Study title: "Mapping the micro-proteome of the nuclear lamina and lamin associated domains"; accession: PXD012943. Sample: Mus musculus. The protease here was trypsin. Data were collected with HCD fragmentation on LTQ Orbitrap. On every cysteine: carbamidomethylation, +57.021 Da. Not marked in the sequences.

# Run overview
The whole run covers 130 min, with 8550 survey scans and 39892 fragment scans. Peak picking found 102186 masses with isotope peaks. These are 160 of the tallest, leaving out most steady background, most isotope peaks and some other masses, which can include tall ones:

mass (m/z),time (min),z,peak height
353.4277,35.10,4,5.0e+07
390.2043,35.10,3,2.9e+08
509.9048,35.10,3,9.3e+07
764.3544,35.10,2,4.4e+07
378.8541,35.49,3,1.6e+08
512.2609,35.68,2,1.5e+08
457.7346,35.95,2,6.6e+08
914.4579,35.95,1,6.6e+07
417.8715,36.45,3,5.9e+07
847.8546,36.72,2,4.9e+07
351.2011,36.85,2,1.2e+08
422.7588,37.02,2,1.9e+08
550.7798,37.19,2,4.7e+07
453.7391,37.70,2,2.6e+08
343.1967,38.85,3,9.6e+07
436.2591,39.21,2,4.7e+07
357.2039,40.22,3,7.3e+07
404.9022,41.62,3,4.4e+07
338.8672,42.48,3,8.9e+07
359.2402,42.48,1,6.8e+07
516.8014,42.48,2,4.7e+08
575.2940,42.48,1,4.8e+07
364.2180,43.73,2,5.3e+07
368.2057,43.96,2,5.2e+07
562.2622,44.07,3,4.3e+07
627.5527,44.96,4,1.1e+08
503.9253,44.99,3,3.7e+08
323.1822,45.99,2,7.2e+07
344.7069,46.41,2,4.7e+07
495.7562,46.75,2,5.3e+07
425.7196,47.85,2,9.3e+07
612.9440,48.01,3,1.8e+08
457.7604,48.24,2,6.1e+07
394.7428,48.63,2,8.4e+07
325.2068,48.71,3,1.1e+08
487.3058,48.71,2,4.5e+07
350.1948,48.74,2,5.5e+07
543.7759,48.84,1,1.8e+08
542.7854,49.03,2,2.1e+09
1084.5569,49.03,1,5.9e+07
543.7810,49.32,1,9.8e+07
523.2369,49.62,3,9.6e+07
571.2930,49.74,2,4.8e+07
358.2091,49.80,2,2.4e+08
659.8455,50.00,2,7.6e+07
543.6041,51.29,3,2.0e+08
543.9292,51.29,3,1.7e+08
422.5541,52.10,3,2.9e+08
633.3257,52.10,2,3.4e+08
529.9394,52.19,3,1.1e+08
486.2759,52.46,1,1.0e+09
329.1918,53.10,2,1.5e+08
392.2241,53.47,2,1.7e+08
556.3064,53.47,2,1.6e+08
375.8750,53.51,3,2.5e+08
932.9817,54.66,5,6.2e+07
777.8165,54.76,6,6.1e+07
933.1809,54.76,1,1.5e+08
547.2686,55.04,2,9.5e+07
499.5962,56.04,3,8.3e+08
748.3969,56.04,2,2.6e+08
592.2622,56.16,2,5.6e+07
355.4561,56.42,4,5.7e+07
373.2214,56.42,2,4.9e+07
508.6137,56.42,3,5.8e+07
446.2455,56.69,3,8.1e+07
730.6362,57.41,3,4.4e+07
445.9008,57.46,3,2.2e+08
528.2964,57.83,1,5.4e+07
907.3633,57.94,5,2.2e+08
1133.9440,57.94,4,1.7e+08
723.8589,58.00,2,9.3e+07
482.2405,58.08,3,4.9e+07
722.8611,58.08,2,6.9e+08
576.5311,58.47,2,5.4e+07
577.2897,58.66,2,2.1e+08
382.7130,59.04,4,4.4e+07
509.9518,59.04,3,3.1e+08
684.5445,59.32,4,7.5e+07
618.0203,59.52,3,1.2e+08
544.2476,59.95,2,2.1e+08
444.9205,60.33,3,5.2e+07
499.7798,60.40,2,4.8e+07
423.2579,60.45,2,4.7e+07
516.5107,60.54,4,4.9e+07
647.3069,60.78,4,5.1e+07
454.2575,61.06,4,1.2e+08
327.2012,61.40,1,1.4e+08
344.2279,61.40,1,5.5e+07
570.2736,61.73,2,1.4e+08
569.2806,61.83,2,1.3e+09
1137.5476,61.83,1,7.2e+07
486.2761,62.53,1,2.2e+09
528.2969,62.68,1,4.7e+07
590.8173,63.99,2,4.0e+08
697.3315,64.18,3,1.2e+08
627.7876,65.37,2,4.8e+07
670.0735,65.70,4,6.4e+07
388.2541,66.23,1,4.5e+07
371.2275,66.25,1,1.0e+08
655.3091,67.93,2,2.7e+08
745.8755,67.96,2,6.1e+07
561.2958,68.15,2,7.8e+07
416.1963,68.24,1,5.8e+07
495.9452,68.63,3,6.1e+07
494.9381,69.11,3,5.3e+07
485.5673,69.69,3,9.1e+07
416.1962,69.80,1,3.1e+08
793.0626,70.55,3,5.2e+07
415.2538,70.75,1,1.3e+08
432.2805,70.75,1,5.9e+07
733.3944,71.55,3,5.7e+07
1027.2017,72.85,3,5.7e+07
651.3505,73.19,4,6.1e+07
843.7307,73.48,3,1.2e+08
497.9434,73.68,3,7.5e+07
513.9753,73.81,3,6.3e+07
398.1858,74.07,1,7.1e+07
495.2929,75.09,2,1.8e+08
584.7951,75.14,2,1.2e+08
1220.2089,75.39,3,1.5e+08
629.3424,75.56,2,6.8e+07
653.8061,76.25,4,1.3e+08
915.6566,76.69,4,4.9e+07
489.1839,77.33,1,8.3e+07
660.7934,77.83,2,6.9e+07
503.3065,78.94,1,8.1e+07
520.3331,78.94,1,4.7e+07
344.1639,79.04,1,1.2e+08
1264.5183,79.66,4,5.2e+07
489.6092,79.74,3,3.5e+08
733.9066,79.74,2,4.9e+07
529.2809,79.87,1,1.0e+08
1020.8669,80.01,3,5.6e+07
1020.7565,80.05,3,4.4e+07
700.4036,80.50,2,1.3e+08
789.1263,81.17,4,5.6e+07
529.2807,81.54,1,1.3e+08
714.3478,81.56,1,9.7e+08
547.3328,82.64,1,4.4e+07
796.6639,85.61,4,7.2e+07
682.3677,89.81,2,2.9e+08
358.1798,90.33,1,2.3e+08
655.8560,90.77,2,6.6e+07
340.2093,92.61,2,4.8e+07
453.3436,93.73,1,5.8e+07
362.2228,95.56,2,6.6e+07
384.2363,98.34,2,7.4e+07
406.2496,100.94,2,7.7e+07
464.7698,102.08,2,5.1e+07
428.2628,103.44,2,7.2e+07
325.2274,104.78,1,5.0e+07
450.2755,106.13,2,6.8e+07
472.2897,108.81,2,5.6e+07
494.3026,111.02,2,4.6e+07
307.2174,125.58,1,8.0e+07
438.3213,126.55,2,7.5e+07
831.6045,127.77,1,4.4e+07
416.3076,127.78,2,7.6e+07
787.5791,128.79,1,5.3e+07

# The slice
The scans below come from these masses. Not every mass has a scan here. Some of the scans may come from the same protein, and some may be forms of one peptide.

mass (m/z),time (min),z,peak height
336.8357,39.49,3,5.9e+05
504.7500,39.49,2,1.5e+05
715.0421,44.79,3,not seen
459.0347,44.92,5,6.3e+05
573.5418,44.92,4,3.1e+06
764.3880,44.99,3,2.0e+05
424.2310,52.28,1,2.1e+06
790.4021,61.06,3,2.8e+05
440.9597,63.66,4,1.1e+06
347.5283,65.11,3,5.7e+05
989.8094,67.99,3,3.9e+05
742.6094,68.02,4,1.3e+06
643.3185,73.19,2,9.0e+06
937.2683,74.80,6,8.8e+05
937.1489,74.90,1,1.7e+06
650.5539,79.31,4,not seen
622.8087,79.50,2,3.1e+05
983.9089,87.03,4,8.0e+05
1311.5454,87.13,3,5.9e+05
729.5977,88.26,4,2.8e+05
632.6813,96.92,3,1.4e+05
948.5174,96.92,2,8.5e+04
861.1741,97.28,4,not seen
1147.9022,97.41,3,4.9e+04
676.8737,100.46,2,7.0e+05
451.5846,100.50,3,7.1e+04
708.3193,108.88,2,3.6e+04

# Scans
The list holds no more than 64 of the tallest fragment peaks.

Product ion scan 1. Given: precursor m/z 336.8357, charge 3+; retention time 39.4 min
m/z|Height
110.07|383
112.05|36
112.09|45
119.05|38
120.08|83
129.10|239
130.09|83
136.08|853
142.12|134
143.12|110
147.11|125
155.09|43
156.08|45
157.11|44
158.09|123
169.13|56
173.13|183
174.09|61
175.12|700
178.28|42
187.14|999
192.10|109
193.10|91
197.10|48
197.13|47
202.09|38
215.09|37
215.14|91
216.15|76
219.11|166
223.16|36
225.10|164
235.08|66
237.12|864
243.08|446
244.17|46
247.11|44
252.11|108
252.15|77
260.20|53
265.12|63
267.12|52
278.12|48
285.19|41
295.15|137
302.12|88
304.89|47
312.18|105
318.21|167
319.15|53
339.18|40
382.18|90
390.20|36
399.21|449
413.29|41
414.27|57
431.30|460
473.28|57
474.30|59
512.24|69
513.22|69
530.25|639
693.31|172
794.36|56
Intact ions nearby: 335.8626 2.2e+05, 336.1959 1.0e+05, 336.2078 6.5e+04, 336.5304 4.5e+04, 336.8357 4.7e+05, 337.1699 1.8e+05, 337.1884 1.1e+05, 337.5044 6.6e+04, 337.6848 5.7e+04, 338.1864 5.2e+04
Possible sequences:
1. TLTYMSHR | 99%
Source protein: Polycomb protein Suz12 (Suz12, Q80U70)
Fragment matches: 175.12 y(1)+; 312.18 y(2)+; 399.21 y(3)+; 530.25 y(4)+; 693.31 y(5)+; 794.36 y(6)+; 215.14 b(2)+; 157.11 y(1)-H2O+; 158.09 y(1)-NH3+; 295.15 y(2)-NH3+; 382.18 y(3)-NH3+; 512.24 y(4)-H2O+; 513.22 y(4)-NH3+; 197.13 b(2)-H2O+; 187.14 a(2)+; 197.10 int(SH-CO); 225.10 int(SH); 237.12 int(TY-CO); 247.11 int(TY-H2O); 265.12 int(TY); 110.07 imm H; 112.09 imm R-NH3; 136.08 imm Y

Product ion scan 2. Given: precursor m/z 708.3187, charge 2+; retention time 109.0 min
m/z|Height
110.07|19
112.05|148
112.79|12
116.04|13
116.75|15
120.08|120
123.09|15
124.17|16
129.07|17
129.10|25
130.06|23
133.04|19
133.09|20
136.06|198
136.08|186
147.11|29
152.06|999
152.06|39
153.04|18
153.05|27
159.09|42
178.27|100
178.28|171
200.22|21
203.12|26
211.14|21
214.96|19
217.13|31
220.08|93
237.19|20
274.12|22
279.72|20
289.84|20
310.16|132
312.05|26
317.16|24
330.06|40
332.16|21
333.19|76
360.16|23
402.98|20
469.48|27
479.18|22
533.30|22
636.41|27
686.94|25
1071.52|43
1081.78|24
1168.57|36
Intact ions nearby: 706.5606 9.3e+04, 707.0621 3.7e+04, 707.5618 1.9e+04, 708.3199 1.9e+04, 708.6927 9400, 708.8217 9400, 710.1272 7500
Possible sequences:
1. CSPFDEFSLWK | 99%
Source protein: Transcription termination factor 2 (Ttf2, Q5NC05)
Fragment matches: 147.11 y(1)+; 333.19 y(2)+; 533.30 y(4)+; 1071.52 y(8)+; 1168.57 y(9)+; 129.10 y(1)-H2O+; 133.04 a(1)+; 220.08 a(2)+; 120.08 imm F; 159.09 imm W

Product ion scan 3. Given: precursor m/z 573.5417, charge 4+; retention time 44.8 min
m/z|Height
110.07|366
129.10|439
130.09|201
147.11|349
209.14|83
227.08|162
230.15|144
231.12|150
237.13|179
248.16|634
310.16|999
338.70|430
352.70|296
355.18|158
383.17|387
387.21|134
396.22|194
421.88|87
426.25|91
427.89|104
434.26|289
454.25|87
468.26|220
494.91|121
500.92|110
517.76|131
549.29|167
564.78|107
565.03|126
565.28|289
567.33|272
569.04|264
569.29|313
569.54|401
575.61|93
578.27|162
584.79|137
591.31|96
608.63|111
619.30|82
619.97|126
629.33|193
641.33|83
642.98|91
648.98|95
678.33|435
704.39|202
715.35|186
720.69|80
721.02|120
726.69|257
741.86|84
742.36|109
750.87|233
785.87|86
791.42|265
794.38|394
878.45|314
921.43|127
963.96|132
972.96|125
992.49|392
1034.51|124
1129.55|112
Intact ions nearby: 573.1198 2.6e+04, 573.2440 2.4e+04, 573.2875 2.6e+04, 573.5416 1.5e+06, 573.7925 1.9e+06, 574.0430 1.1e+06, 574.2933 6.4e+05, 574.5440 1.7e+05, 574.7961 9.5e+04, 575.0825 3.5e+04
Possible sequences:
1. IK[Biotin]VHSAGDKHNSIEDSVTK | 85%
2. another sequence or form | 15%
Source protein: Cyclin-T1 (Ccnt1, Q9QWV9)
Fragment matches: 147.11 y(1)+; 248.16 y(2)+; 434.26 y(4)+; 549.29 y(5)+; 678.33 y(6)+; 878.45 y(8)+; 992.49 y(9)+; 1129.55 y(10)+; 565.28 y(10)++; 629.33 y(11)++; 715.35 y(13)++; 794.38 y(15)++; 575.61 y(16)+++; 608.63 y(17)+++; 726.69 y(18)+++; 468.26 b(2)+; 567.33 b(3)+; 704.39 b(4)+; 352.70 b(4)++; 791.42 b(5)+; 396.22 b(5)++; 1034.51 b(8)+; 517.76 b(8)++; 750.87 b(12)++; 500.92 b(12)+++; 619.97 b(15)+++; 972.96 b(16)++; 648.98 b(16)+++; 129.10 y(1)-H2O+; 130.09 y(1)-NH3+; 230.15 y(2)-H2O+; 785.87 y(15)-NH3++; 387.21 b(5)-H2O++; 641.33 b(10)-H2O++; 741.86 b(12)-H2O++; 742.36 b(12)-NH3++; 963.96 b(16)-H2O++; 569.04 precursor-H2O++++; 569.29 precursor-NH3++++; 209.14 int(VH-CO); 237.13 int(VH); 426.25 int(K[Biotin]V-CO); 454.25 int(K[Biotin]V); 591.31 int(K[Biotin]VH); 110.07 imm H; 569.54 precursor-NH3++++ iso1

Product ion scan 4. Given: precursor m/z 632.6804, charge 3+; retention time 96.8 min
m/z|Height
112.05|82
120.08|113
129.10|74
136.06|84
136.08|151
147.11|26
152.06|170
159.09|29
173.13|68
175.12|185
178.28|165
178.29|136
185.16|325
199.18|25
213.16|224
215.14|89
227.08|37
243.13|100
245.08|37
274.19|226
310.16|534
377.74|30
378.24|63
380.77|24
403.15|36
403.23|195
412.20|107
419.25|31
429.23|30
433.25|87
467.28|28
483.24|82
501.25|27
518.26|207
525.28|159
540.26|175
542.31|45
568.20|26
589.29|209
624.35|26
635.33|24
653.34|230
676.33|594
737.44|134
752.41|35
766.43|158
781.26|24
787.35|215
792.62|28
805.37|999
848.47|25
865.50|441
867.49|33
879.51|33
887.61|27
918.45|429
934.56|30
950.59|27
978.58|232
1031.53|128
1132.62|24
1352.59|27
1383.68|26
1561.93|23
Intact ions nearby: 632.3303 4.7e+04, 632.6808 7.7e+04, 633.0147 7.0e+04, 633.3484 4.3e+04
Possible sequences:
1. IVLGK[Biotin]QLIESADEVR | 90%
Source protein: Transcription initiation factor TFIID subunit 1 (Taf1, Q80UV9)
Fragment matches: 175.12 y(1)+; 274.19 y(2)+; 403.23 y(3)+; 518.26 y(4)+; 589.29 y(5)+; 676.33 y(6)+; 805.37 y(7)+; 918.45 y(8)+; 1031.53 y(9)+; 213.16 b(2)+; 737.44 b(5)+; 865.50 b(6)+; 433.25 b(6)++; 978.58 b(7)+; 787.35 y(7)-H2O+; 848.47 b(6)-NH3+; 185.16 a(2)+; 215.14 int(IE-CO); 243.13 int(IE); 245.08 int(DE); 403.15 int(ESAD); 412.20 int(GK[Biotin]); 483.24 int(K[Biotin]Q); 525.28 int(LGK[Biotin]); 540.26 int(GK[Biotin]Q); 624.35 int(VLGK[Biotin]); 653.34 int(LGK[Biotin]Q)

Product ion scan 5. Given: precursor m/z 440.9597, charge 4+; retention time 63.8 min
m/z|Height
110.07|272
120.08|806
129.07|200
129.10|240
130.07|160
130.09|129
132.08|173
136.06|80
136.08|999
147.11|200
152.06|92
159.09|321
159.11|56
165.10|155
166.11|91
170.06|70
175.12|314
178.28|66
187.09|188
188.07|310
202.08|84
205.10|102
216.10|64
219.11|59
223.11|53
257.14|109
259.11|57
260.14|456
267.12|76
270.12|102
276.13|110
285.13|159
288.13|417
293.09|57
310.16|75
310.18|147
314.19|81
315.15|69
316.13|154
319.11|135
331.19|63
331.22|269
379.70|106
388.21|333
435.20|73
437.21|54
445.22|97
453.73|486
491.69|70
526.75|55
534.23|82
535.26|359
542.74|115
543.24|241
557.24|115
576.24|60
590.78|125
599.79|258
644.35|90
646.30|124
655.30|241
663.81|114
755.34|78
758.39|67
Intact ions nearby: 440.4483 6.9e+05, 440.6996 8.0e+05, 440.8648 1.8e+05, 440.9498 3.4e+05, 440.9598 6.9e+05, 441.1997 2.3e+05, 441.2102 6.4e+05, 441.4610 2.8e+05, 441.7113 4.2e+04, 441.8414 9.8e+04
Possible sequences:
1. TWFQEYMNSKDRR | 99%
Source protein: Nuclear pore complex protein Nup93 (Nup93, Q8BJ71)
Fragment matches: 175.12 y(1)+; 331.22 y(2)+; 166.11 y(2)++; 331.19 y(5)++; 388.21 y(6)++; 453.73 y(7)++; 535.26 y(8)++; 599.79 y(9)++; 663.81 y(10)++; 288.13 b(2)+; 435.20 b(3)+; 314.19 y(2)-NH3+; 644.35 y(5)-NH3+; 758.39 y(6)-NH3+; 379.70 y(6)-NH3++; 445.22 y(7)-NH3++; 526.75 y(8)-NH3++; 590.78 y(9)-H2O++; 655.30 y(10)-NH3++; 270.12 b(2)-H2O+; 260.14 a(2)+; 202.08 int(NS); 276.13 int(FQ); 120.08 imm F; 136.08 imm Y; 159.09 imm W

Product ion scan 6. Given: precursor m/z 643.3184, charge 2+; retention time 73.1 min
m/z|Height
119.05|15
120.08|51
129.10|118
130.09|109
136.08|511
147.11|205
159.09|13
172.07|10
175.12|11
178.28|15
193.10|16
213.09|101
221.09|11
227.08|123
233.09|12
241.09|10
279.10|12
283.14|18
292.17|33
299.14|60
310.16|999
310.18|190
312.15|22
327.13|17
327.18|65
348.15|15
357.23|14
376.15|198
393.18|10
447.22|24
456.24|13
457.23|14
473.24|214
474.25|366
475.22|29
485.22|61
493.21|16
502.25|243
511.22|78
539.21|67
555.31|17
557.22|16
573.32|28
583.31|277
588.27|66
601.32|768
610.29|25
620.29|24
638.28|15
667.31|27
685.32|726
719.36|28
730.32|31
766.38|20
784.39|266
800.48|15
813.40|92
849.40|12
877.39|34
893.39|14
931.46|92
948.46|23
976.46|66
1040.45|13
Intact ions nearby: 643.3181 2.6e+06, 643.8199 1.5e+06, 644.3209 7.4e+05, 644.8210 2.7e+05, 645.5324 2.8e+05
Possible sequences:
1. K[Biotin]FVPDYYK | 90%
Source protein: Transcription initiation factor TFIID subunit 1 (Taf1, Q80UV9)
Fragment matches: 147.11 y(1)+; 310.18 y(2)+; 473.24 y(3)+; 588.27 y(4)+; 685.32 y(5)+; 784.39 y(6)+; 931.46 y(7)+; 502.25 b(2)+; 601.32 b(3)+; 813.40 b(5)+; 976.46 b(6)+; 129.10 y(1)-H2O+; 130.09 y(1)-NH3+; 292.17 y(2)-H2O+; 667.31 y(5)-H2O+; 766.38 y(6)-H2O+; 457.23 y(7)-H2O++; 485.22 b(2)-NH3+; 583.31 b(3)-H2O+; 327.18 a(1)+; 474.25 a(2)+; 573.32 a(3)+; 948.46 a(6)+; 213.09 int(PD); 279.10 int(DY); 299.14 int(YY-CO); 312.15 int(VPD); 327.13 int(YY); 376.15 int(PDY); 475.22 int(VPDY); 539.21 int(PDYY); 120.08 imm F; 136.08 imm Y

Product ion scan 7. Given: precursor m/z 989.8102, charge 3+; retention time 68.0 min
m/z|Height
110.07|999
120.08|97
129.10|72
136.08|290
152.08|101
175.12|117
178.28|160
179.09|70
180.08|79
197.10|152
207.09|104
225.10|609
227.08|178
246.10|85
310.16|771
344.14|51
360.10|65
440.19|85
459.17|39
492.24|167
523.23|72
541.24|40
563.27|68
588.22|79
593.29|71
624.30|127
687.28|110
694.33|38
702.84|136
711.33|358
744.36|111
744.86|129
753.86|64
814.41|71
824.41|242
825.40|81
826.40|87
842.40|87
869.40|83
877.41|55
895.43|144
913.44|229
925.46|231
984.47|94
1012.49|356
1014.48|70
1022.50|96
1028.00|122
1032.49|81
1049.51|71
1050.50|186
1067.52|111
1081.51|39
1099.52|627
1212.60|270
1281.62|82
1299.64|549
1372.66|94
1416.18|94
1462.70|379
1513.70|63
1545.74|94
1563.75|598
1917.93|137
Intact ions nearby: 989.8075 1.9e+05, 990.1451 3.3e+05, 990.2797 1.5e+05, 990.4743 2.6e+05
Possible sequences:
1. HSSQTSTLAHK[Biotin]TYSLSSTLSSSSSTR | 90%
Source protein: Cyclin-T1 (Ccnt1, Q9QWV9)
Fragment matches: 175.12 y(1)+; 624.30 y(6)+; 711.33 y(7)+; 824.41 y(8)+; 925.46 y(9)+; 1012.49 y(10)+; 1099.52 y(11)+; 1212.60 y(12)+; 1299.64 y(13)+; 1462.70 y(14)+; 1563.75 y(15)+; 1917.93 y(16)+; 1028.00 y(17)++; 225.10 b(2)+; 440.19 b(4)+; 541.24 b(5)+; 842.40 b(8)+; 913.44 b(9)+; 1050.50 b(10)+; 702.84 b(11)++; 1081.51 y(11)-H2O+; 1281.62 y(13)-H2O+; 1545.74 y(15)-H2O+; 207.09 b(2)-H2O+; 523.23 b(5)-H2O+; 895.43 b(9)-H2O+; 1032.49 b(10)-H2O+; 694.33 b(11)-NH3++; 744.36 b(12)-H2O++; 869.40 b(14)-H2O++; 197.10 a(2)+; 814.41 a(8)+; 1022.50 a(10)+; 492.24 int(HK[Biotin]); 563.27 int(AHK[Biotin]); 593.29 int(HK[Biotin]T); 110.07 imm H; 136.08 imm Y; 744.86 b(12)-H2O++ iso1

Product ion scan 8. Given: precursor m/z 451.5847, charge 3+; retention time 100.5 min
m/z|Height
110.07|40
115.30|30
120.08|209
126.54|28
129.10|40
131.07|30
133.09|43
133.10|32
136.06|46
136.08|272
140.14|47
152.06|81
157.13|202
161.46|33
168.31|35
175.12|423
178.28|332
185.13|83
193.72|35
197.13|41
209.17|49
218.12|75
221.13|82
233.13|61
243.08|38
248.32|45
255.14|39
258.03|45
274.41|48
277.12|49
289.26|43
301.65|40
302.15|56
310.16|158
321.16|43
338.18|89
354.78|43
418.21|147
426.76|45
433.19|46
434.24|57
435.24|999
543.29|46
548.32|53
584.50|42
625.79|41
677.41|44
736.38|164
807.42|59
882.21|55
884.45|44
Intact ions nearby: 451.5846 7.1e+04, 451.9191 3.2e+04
Possible sequences:
1. ALITFAGMIPYR | 99%
Source protein: Nuclear pore complex protein Nup93 (Nup93, Q8BJ71)
Fragment matches: 175.12 y(1)+; 338.18 y(2)+; 435.24 y(3)+; 218.12 y(3)++; 548.32 y(4)+; 736.38 y(6)+; 807.42 y(7)+; 185.13 b(2)+; 321.16 y(2)-NH3+; 418.21 y(3)-NH3+; 157.13 a(2)+; 120.08 imm F; 136.08 imm Y

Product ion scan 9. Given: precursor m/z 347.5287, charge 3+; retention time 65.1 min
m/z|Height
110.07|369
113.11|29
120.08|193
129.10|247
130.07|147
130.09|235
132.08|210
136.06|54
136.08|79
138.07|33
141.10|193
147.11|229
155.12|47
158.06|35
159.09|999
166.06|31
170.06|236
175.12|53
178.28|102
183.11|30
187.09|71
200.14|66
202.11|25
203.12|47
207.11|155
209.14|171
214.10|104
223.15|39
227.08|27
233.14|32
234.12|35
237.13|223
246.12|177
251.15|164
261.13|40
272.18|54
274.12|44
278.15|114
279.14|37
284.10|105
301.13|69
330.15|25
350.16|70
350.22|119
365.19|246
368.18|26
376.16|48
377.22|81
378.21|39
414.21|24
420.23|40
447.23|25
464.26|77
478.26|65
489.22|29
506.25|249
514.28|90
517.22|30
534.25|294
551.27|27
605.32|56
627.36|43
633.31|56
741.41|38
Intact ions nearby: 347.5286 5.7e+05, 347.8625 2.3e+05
Possible sequences:
1. LWNLHVMK | 99%
Source protein: Polycomb protein Suz12 (Suz12, Q80U70)
Fragment matches: 147.11 y(1)+; 278.15 y(2)+; 377.22 y(3)+; 514.28 y(4)+; 627.36 y(5)+; 741.41 y(6)+; 414.21 b(3)+; 129.10 y(1)-H2O+; 130.09 y(1)-NH3+; 272.18 a(2)+; 350.22 int(LHV); 365.19 int(NLH); 368.18 int(HVM); 464.26 int(NLHV); 551.27 int(WNLH); 110.07 imm H; 159.09 imm W

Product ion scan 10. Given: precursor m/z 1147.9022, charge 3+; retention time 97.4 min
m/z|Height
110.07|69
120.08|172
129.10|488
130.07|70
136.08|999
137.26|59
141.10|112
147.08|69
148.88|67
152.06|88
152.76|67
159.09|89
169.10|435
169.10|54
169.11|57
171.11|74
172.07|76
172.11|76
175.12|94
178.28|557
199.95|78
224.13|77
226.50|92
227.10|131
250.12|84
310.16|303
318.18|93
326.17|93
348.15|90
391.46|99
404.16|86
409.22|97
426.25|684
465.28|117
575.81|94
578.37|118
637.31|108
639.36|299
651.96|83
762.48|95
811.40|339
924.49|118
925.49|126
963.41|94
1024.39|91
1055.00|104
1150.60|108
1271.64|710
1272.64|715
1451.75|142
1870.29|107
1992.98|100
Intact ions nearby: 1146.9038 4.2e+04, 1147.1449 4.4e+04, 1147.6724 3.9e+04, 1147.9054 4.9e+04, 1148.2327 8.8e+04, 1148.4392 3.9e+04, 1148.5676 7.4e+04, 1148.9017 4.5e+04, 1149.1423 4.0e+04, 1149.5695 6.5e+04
Possible sequences:
1. ILHTLLASGEDALDFTQESEPSYIGDVNPPGR | 90%
Source protein: Nuclear pore complex protein Nup93 (Nup93, Q8BJ71)
Fragment matches: 175.12 y(1)+; 426.25 y(4)+; 639.36 y(6)+; 811.40 y(8)+; 924.49 y(9)+; 1271.64 y(12)+; 465.28 b(4)+; 578.37 b(5)+; 762.48 b(7)+; 1150.60 b(11)+; 575.81 b(11)++; 409.22 y(4)-NH3+; 171.11 int(IG); 227.10 int(EP); 348.15 int(PSY); 110.07 imm H; 120.08 imm F; 136.08 imm Y; 925.49 y(9)+ iso1; 1272.64 y(12)+ iso1

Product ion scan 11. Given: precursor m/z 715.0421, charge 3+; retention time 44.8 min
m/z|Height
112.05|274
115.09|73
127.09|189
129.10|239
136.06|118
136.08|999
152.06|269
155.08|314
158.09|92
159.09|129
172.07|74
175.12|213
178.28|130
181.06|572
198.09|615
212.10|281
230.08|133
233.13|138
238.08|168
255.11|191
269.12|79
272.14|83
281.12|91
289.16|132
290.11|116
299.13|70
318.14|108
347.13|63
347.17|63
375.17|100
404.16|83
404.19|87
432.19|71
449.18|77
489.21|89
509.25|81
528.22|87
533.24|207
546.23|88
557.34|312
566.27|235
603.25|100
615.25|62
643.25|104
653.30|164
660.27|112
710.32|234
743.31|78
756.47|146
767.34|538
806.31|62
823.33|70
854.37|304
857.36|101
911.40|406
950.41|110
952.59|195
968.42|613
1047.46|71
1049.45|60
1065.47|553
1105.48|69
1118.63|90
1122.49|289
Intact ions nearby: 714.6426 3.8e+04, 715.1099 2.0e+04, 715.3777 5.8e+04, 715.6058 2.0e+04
Possible sequences:
1. WTGETNDKSTAPVAKPLATR | 60%
2. another sequence or form | 40%
Source protein: Polycomb protein Suz12 (Suz12, Q80U70), if the peptide is right
Fragment matches: 175.12 y(1)+; 557.34 y(5)+; 756.47 y(7)+; 952.59 y(9)+; 158.09 y(1)-NH3+; 159.09 imm W

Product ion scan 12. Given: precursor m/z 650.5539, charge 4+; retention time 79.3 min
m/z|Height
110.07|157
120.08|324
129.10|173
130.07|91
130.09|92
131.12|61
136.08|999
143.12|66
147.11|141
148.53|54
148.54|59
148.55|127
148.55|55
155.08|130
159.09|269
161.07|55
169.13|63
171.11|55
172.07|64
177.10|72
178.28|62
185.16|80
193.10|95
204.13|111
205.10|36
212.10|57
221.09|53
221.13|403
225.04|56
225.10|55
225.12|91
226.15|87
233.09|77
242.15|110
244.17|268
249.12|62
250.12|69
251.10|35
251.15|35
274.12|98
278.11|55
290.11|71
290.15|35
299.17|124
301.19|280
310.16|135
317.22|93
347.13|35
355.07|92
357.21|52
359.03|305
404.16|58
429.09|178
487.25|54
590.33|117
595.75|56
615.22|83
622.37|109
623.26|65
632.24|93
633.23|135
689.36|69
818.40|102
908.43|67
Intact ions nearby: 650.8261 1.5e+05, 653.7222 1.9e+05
Possible sequences:
1. TFGMAEEYHRESMLVEWEQVK | 60%
2. another sequence or form | 40%
Source protein: Nuclear pore complex protein Nup93 (Nup93, Q8BJ71), if the peptide is right
Fragment matches: 147.11 y(1)+; 689.36 y(5)+; 818.40 y(6)+; 249.12 b(2)+; 129.10 y(1)-H2O+; 130.09 y(1)-NH3+; 357.21 y(3)-NH3+; 221.13 a(2)+; 110.07 imm H; 120.08 imm F; 136.08 imm Y; 159.09 imm W

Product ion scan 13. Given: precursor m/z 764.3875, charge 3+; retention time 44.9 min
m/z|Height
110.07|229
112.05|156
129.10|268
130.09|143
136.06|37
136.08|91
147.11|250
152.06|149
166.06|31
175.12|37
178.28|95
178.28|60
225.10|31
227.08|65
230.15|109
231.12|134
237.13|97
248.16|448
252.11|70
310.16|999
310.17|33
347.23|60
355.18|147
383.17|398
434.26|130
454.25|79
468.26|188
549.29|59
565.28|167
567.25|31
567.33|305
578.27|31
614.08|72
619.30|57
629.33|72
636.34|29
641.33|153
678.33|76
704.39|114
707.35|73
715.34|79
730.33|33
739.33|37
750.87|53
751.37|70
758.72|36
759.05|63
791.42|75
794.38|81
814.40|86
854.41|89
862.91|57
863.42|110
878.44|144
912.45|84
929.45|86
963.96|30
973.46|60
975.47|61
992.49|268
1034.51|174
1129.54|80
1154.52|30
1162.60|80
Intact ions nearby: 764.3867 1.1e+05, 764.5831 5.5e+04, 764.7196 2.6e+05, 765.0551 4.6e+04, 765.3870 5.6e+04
The same neutral mass as scan 3, at another charge and at about the same time. The peaks in common include that scan's y(5)+, y(6)+, y(8)+, y(9)+, y(10)+, y(10)++, y(11)++ and y(15)++.
Possible sequences:
1. IK[Biotin]VHSAGDKHNSIEDSVTK | 90%
Source protein: Cyclin-T1 (Ccnt1, Q9QWV9)
Fragment matches: 147.11 y(1)+; 248.16 y(2)+; 347.23 y(3)+; 434.26 y(4)+; 549.29 y(5)+; 678.33 y(6)+; 878.44 y(8)+; 992.49 y(9)+; 1129.54 y(10)+; 565.28 y(10)++; 629.33 y(11)++; 794.38 y(15)++; 862.91 y(16)++; 912.45 y(17)++; 468.26 b(2)+; 567.33 b(3)+; 704.39 b(4)+; 791.42 b(5)+; 1034.51 b(8)+; 1162.60 b(9)+; 707.35 b(11)++; 750.87 b(12)++; 929.45 b(15)++; 129.10 y(1)-H2O+; 130.09 y(1)-NH3+; 230.15 y(2)-H2O+; 975.47 y(9)-NH3+; 854.41 y(16)-NH3++; 641.33 b(10)-H2O++; 863.42 b(14)-NH3++; 963.96 b(16)-H2O++; 758.72 precursor-NH3+++; 225.10 int(HS); 237.13 int(VH); 252.11 int(HN); 454.25 int(K[Biotin]V); 110.07 imm H; 751.37 b(12)++ iso1; 759.05 precursor-NH3+++ iso1

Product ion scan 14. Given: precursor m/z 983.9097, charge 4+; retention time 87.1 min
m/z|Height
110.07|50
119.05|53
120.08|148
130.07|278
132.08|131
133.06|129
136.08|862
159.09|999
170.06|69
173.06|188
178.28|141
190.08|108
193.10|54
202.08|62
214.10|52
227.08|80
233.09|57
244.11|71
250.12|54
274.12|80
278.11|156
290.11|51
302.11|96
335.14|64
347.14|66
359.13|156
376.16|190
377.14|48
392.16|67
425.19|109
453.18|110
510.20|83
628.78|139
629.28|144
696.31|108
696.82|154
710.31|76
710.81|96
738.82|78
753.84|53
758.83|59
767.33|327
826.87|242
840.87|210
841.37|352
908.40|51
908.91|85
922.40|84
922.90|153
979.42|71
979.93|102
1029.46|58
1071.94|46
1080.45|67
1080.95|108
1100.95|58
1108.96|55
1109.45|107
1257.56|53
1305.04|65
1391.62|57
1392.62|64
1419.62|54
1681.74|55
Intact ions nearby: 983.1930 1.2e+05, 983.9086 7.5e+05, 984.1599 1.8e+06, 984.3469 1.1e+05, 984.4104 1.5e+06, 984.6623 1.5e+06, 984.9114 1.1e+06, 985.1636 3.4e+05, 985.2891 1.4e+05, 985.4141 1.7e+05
Possible sequences:
1. SGGGGHGGSR[Methyl]GFGGGGYGGFYNSDGYGGNYNSQGVDWWGN | 35%
2. another sequence or form | 65%
Source protein: ATP-dependent RNA helicase DDX3X (Ddx3x, Q62167), if the peptide is right
Fragment matches: 133.06 y(1)+; 190.08 y(2)+; 376.16 y(3)+; 202.08 b(3)+; 453.18 b(6)+; 510.20 b(7)+; 628.78 b(16)++; 1419.62 b(17)+; 710.31 b(17)++; 738.82 b(18)++; 767.33 b(19)++; 840.87 b(20)++; 922.40 b(21)++; 979.42 b(22)++; 1080.45 b(24)++; 1108.96 b(25)++; 173.06 y(2)-NH3+; 359.13 y(3)-NH3+; 1071.94 b(24)-NH3++; 425.19 a(6)+; 1391.62 a(17)+; 244.11 int(WG); 250.12 int(YN-CO); 274.12 int(DW-CO); 278.11 int(YN); 302.11 int(DW); 335.14 int(GNY); 392.16 int(NYN); 110.07 imm H; 120.08 imm F; 136.08 imm Y; 159.09 imm W; 629.28 b(16)++ iso1; 710.81 b(17)++ iso1; 841.37 b(20)++ iso1; 922.90 b(21)++ iso1; 979.93 b(22)++ iso1; 1080.95 b(24)++ iso1; 1392.62 a(17)+ iso1

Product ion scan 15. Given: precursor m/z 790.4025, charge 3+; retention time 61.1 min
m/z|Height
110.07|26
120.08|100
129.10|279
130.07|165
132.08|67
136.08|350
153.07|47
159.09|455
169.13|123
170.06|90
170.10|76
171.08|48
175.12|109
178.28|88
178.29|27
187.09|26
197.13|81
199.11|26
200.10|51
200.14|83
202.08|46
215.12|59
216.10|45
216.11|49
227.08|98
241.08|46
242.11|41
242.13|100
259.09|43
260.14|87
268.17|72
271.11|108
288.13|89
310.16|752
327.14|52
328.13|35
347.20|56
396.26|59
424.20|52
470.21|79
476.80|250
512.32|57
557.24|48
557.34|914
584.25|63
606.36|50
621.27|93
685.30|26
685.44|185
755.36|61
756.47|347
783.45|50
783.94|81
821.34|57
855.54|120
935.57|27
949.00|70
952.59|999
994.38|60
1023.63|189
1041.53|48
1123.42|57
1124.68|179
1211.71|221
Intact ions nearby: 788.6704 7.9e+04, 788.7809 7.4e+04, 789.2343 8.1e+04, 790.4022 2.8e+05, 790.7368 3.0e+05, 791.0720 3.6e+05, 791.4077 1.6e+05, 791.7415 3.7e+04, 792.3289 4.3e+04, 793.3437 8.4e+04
Possible sequences:
1. WTGETNDK[Biotin]STAPVAKPLATR | 90%
Source protein: Polycomb protein Suz12 (Suz12, Q80U70)
Fragment matches: 175.12 y(1)+; 347.20 y(3)+; 557.34 y(5)+; 685.44 y(6)+; 756.47 y(7)+; 855.54 y(8)+; 952.59 y(9)+; 476.80 y(9)++; 1023.63 y(10)+; 512.32 y(10)++; 1124.68 y(11)+; 1211.71 y(12)+; 606.36 y(12)++; 783.45 y(13)++; 1041.53 y(18)++; 288.13 b(2)+; 935.57 y(9)-NH3+; 327.14 b(3)-H2O+; 557.24 b(5)-H2O+; 260.14 a(2)+; 169.13 int(PV-CO); 197.13 int(PV); 200.14 int(AK); 216.10 int(TN); 268.17 int(APV); 396.26 int(PVAK); 470.21 int(DK[Biotin]); 584.25 int(NDK[Biotin]); 685.30 int(TNDK[Biotin]); 159.09 imm W; 783.94 y(13)++ iso1

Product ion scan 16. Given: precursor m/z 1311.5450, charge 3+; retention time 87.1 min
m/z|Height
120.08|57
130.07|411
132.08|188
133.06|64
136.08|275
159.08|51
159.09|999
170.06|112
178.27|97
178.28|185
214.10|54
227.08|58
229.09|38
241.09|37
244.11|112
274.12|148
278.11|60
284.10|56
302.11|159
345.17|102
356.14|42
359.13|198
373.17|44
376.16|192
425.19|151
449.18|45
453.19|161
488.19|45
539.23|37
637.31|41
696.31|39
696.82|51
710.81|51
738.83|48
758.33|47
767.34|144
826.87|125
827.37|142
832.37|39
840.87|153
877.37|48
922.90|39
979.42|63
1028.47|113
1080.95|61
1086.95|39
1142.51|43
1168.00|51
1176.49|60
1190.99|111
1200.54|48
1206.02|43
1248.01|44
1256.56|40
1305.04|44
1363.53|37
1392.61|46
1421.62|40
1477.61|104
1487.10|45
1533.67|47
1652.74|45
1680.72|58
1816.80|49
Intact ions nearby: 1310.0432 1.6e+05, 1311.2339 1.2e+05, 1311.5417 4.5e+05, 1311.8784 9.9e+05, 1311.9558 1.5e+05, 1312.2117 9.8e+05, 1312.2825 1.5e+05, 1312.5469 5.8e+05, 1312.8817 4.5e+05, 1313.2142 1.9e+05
Possible sequences:
1. SGGGGHGGSR[Methyl]GFGGGGYGGFYNSDGYGGNYNSQGVDWWGN | 35%
2. another sequence or form | 65%
Source protein: ATP-dependent RNA helicase DDX3X (Ddx3x, Q62167), if the peptide is right
Fragment matches: 133.06 y(1)+; 376.16 y(3)+; 453.19 b(6)+; 1028.47 b(12)+; 1142.51 b(14)+; 1256.56 b(16)+; 738.83 b(18)++; 1533.67 b(19)+; 767.34 b(19)++; 1680.72 b(20)+; 840.87 b(20)++; 979.42 b(22)++; 359.13 y(3)-NH3+; 758.33 y(6)-H2O+; 241.09 b(4)-H2O+; 832.37 b(20)-NH3++; 1477.61 b(32)-H2O++; 425.19 a(6)+; 1652.74 a(20)+; 229.09 int(GGN); 244.11 int(WG); 274.12 int(DW-CO); 278.11 int(YN); 302.11 int(DW); 345.17 int(WW-CO); 373.17 int(WW); 449.18 int(GNYN); 488.19 int(DWW); 120.08 imm F; 136.08 imm Y; 159.09 imm W

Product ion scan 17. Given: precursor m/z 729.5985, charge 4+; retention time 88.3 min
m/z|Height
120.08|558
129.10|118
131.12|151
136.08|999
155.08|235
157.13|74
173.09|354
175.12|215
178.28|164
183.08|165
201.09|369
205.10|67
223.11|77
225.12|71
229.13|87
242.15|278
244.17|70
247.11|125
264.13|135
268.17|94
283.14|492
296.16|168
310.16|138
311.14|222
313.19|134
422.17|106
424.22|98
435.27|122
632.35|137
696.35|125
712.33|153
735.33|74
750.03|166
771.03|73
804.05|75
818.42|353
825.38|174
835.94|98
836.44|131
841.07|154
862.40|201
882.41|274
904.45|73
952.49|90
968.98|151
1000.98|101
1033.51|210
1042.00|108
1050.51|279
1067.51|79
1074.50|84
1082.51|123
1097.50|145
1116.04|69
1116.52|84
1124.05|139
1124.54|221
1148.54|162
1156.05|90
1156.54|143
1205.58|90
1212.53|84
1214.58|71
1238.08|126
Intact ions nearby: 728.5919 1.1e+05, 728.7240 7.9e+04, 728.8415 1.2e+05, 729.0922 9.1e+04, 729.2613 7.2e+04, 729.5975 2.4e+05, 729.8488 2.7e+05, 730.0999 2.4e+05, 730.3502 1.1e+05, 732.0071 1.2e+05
Possible sequences:
1. EALQYFYFLRDEKDSQGENM[Oxidation]FLR | 99%
Source protein: Nuclear pore complex protein Nup93 (Nup93, Q8BJ71)
Fragment matches: 175.12 y(1)+; 435.27 y(3)+; 696.35 y(5)+; 825.38 y(6)+; 882.41 y(7)+; 1097.50 y(9)+; 1212.53 y(10)+; 1000.98 y(16)++; 1082.51 y(17)++; 1156.05 y(18)++; 771.03 y(18)+++; 201.09 b(2)+; 283.14 y(4)-NH3++; 632.35 y(5)-CH4SO+; 818.42 y(7)-CH4SO+; 1033.51 y(9)-CH4SO+; 1148.54 y(10)-CH4SO+; 968.98 y(16)-CH4SO++; 1050.51 y(17)-CH4SO++; 1124.05 y(18)-CH4SO++; 183.08 b(2)-H2O+; 296.16 b(3)-H2O+; 424.22 b(4)-H2O+; 173.09 a(2)+; 242.15 int(LQ); 311.14 int(YF); 313.19 int(ALQ); 120.08 imm F; 136.08 imm Y; 1124.54 y(18)-CH4SO++ iso1; 1156.54 y(18)++ iso1

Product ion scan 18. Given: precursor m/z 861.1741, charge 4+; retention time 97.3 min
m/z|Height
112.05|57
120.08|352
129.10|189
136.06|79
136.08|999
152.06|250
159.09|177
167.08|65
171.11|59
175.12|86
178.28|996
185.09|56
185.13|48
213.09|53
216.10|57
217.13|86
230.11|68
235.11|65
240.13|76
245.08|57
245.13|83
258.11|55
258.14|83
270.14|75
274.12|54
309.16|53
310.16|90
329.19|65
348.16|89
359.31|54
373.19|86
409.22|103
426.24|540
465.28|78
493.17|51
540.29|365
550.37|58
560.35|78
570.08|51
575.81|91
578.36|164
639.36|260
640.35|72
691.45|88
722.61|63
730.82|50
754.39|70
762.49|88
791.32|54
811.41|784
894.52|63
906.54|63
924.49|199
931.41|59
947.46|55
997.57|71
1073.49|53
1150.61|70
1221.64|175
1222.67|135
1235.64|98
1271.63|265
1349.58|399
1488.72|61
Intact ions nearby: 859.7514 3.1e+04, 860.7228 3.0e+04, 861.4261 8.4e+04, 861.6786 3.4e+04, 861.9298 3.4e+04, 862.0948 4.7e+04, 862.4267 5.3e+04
The same neutral mass as scan 10, in a different charge state and at about the same time. Shared peaks include that scan's b(11)+, b(11)++, y(1)+, y(4)+, y(6)+, y(8)+, y(9)+ and y(12)+.
Possible sequences:
1. ILHTLLASGEDALDFTQESEPSYIGDVNPPGR | 99%
Source protein: Nuclear pore complex protein Nup93 (Nup93, Q8BJ71)
Fragment matches: 175.12 y(1)+; 329.19 y(3)+; 426.24 y(4)+; 540.29 y(5)+; 639.36 y(6)+; 754.39 y(7)+; 811.41 y(8)+; 924.49 y(9)+; 1271.63 y(12)+; 465.28 b(4)+; 578.36 b(5)+; 691.45 b(6)+; 762.49 b(7)+; 906.54 b(9)+; 1150.61 b(11)+; 575.81 b(11)++; 1221.64 b(12)+; 409.22 y(4)-NH3+; 560.35 b(5)-H2O+; 550.37 a(5)+; 167.08 int(PS-H2O); 171.11 int(IG); 185.09 int(PS); 185.13 int(LA); 216.10 int(ASG); 230.11 int(TQ); 245.08 int(ED); 258.11 int(QE); 309.16 int(NPP); 348.16 int(PSY); 120.08 imm F; 136.08 imm Y

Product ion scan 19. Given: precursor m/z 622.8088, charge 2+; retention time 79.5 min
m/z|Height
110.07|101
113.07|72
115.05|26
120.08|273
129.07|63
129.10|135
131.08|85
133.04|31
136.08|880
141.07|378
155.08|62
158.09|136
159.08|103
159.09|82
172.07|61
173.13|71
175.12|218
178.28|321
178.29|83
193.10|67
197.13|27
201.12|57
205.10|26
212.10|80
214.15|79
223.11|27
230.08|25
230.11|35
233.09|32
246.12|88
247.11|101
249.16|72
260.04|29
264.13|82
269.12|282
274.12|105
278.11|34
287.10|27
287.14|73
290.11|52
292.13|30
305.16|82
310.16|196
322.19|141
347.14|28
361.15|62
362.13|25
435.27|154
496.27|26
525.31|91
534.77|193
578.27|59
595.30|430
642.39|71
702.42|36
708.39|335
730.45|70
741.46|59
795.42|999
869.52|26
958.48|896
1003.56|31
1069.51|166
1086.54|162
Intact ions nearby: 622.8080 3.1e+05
Possible sequences:
1. GTQYSLCIFR | 99%
Source protein: Histone-lysine N-methyltransferase (Suv39h2, A0A0R4J074)
Fragment matches: 175.12 y(1)+; 322.19 y(2)+; 435.27 y(3)+; 595.30 y(4)+; 708.39 y(5)+; 795.42 y(6)+; 958.48 y(7)+; 1086.54 y(8)+; 159.08 b(2)+; 287.14 b(3)+; 158.09 y(1)-NH3+; 305.16 y(2)-NH3+; 578.27 y(4)-NH3+; 1069.51 y(8)-NH3+; 534.77 y(8)-H2O++; 141.07 b(2)-H2O+; 269.12 b(3)-H2O+; 131.08 a(2)+; 173.13 int(SL-CO); 201.12 int(SL); 212.10 int(TQ-H2O); 230.11 int(TQ); 246.12 int(LC-CO); 264.13 int(QY-CO); 274.12 int(LC); 292.13 int(QY); 361.15 int(SLC); 120.08 imm F; 133.04 imm C(cam); 136.08 imm Y

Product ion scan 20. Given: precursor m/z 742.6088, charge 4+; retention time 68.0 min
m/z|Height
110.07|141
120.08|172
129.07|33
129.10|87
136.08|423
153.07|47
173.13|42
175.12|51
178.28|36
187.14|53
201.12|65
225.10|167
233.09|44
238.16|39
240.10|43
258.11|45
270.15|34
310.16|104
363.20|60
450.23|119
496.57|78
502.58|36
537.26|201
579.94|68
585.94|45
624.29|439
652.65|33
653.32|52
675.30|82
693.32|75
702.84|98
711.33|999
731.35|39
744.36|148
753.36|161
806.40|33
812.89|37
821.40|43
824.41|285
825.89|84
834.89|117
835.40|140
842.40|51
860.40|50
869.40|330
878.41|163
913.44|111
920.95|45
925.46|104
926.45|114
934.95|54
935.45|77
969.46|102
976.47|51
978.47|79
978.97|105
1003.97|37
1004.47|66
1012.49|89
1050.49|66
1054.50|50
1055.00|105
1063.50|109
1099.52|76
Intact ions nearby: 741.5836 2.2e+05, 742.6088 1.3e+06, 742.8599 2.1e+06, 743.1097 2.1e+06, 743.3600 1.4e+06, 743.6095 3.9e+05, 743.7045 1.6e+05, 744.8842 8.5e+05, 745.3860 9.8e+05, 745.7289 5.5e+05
Same neutral mass as scan 7, in a different charge state and at about the same time. Shared peaks include scan 7's b(11)++, y(1)+, y(6)+, y(7)+, y(8)+, y(9)+, y(10)+ and y(11)+.
Possible sequences:
1. HSSQTSTLAHK[Biotin]TYSLSSTLSSSSSTR | 90%
Source protein: Cyclin-T1 (Ccnt1, Q9QWV9)
Fragment matches: 175.12 y(1)+; 363.20 y(3)+; 450.23 y(4)+; 537.26 y(5)+; 624.29 y(6)+; 711.33 y(7)+; 824.41 y(8)+; 925.46 y(9)+; 1012.49 y(10)+; 1099.52 y(11)+; 1063.50 y(18)++; 225.10 b(2)+; 842.40 b(8)+; 913.44 b(9)+; 1050.49 b(10)+; 702.84 b(11)++; 753.36 b(12)++; 502.58 b(12)+++; 834.89 b(13)++; 878.41 b(14)++; 585.94 b(14)+++; 934.95 b(15)++; 978.47 b(16)++; 652.65 b(16)+++; 693.32 y(7)-H2O+; 806.40 y(8)-H2O+; 1054.50 y(18)-H2O++; 1055.00 y(18)-NH3++; 744.36 b(12)-H2O++; 825.89 b(13)-H2O++; 869.40 b(14)-H2O++; 969.46 b(16)-H2O++; 173.13 int(SL-CO); 201.12 int(SL); 110.07 imm H; 136.08 imm Y; 835.40 b(13)++ iso1; 935.45 b(15)++ iso1; 978.97 b(16)++ iso1

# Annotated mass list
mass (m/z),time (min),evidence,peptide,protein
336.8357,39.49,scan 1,TLTYMSHR,Suz12
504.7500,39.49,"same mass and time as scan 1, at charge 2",TLTYMSHR,Suz12
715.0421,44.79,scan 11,WTGETNDKSTAPVAKPLATR (uncertain),"Suz12, if the peptide is right"
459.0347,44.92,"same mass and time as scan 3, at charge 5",IK[Biotin]VHSAGDKHNSIEDSVTK,Ccnt1
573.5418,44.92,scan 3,IK[Biotin]VHSAGDKHNSIEDSVTK,Ccnt1
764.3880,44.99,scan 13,IK[Biotin]VHSAGDKHNSIEDSVTK,Ccnt1
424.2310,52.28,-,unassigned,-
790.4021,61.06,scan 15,WTGETNDK[Biotin]STAPVAKPLATR,Suz12
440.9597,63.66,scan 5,TWFQEYMNSKDRR,Nup93
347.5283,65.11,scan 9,LWNLHVMK,Suz12
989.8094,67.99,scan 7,HSSQTSTLAHK[Biotin]TYSLSSTLSSSSSTR,Ccnt1
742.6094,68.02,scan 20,HSSQTSTLAHK[Biotin]TYSLSSTLSSSSSTR,Ccnt1
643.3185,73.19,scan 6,K[Biotin]FVPDYYK,Taf1
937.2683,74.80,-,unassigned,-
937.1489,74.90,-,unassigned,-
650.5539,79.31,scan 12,TFGMAEEYHRESMLVEWEQVK (uncertain),"Nup93, if the peptide is right"
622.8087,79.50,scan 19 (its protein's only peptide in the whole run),GTQYSLCIFR,Suv39h2 (rests on one peptide)
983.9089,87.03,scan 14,SGGGGHGGSR[Methyl]GFGGGGYGGFYNSDGYGGNYNSQGVDWWGN (only a guess),"Ddx3x, if the peptide is right"
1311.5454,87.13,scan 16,SGGGGHGGSR[Methyl]GFGGGGYGGFYNSDGYGGNYNSQGVDWWGN (only a guess),"Ddx3x, if the peptide is right"
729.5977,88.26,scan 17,EALQYFYFLRDEKDSQGENM[Oxidation]FLR,Nup93
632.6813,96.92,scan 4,IVLGK[Biotin]QLIESADEVR,Taf1
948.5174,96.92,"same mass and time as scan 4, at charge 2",IVLGK[Biotin]QLIESADEVR,Taf1
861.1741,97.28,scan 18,ILHTLLASGEDALDFTQESEPSYIGDVNPPGR,Nup93
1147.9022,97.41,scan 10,ILHTLLASGEDALDFTQESEPSYIGDVNPPGR,Nup93
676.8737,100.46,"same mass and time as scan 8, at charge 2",ALITFAGMIPYR,Nup93
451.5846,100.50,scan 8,ALITFAGMIPYR,Nup93
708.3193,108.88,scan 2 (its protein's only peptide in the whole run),CSPFDEFSLWK,Ttf2 (rests on one peptide)

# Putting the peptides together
- Scans 1, 9 and 15: 3 peptides of Polycomb protein Suz12 (Suz12, Q80U70). These scans cover residues 116-123, 363-382 and 618-625 of its 741 residues. Scan 11 may belong here too.
- Scans 3, 7, 13 and 20: 2 peptides of Cyclin-T1 (Ccnt1, Q9QWV9). These scans cover residues 483-501 and 546-571 of its 724 residues.
- Scans 4 and 6: 2 peptides of Transcription initiation factor TFIID subunit 1 (Taf1, Q80UV9). These scans cover residues 1344-1358 and 1556-1563 of its 1891 residues.
- Scans 5, 8, 10, 17 and 18: 4 peptides of Nuclear pore complex protein Nup93 (Nup93, Q8BJ71). These scans cover residues 144-175, 350-362, 546-568 and 791-802 of its 819 residues. Scan 12 may belong here too.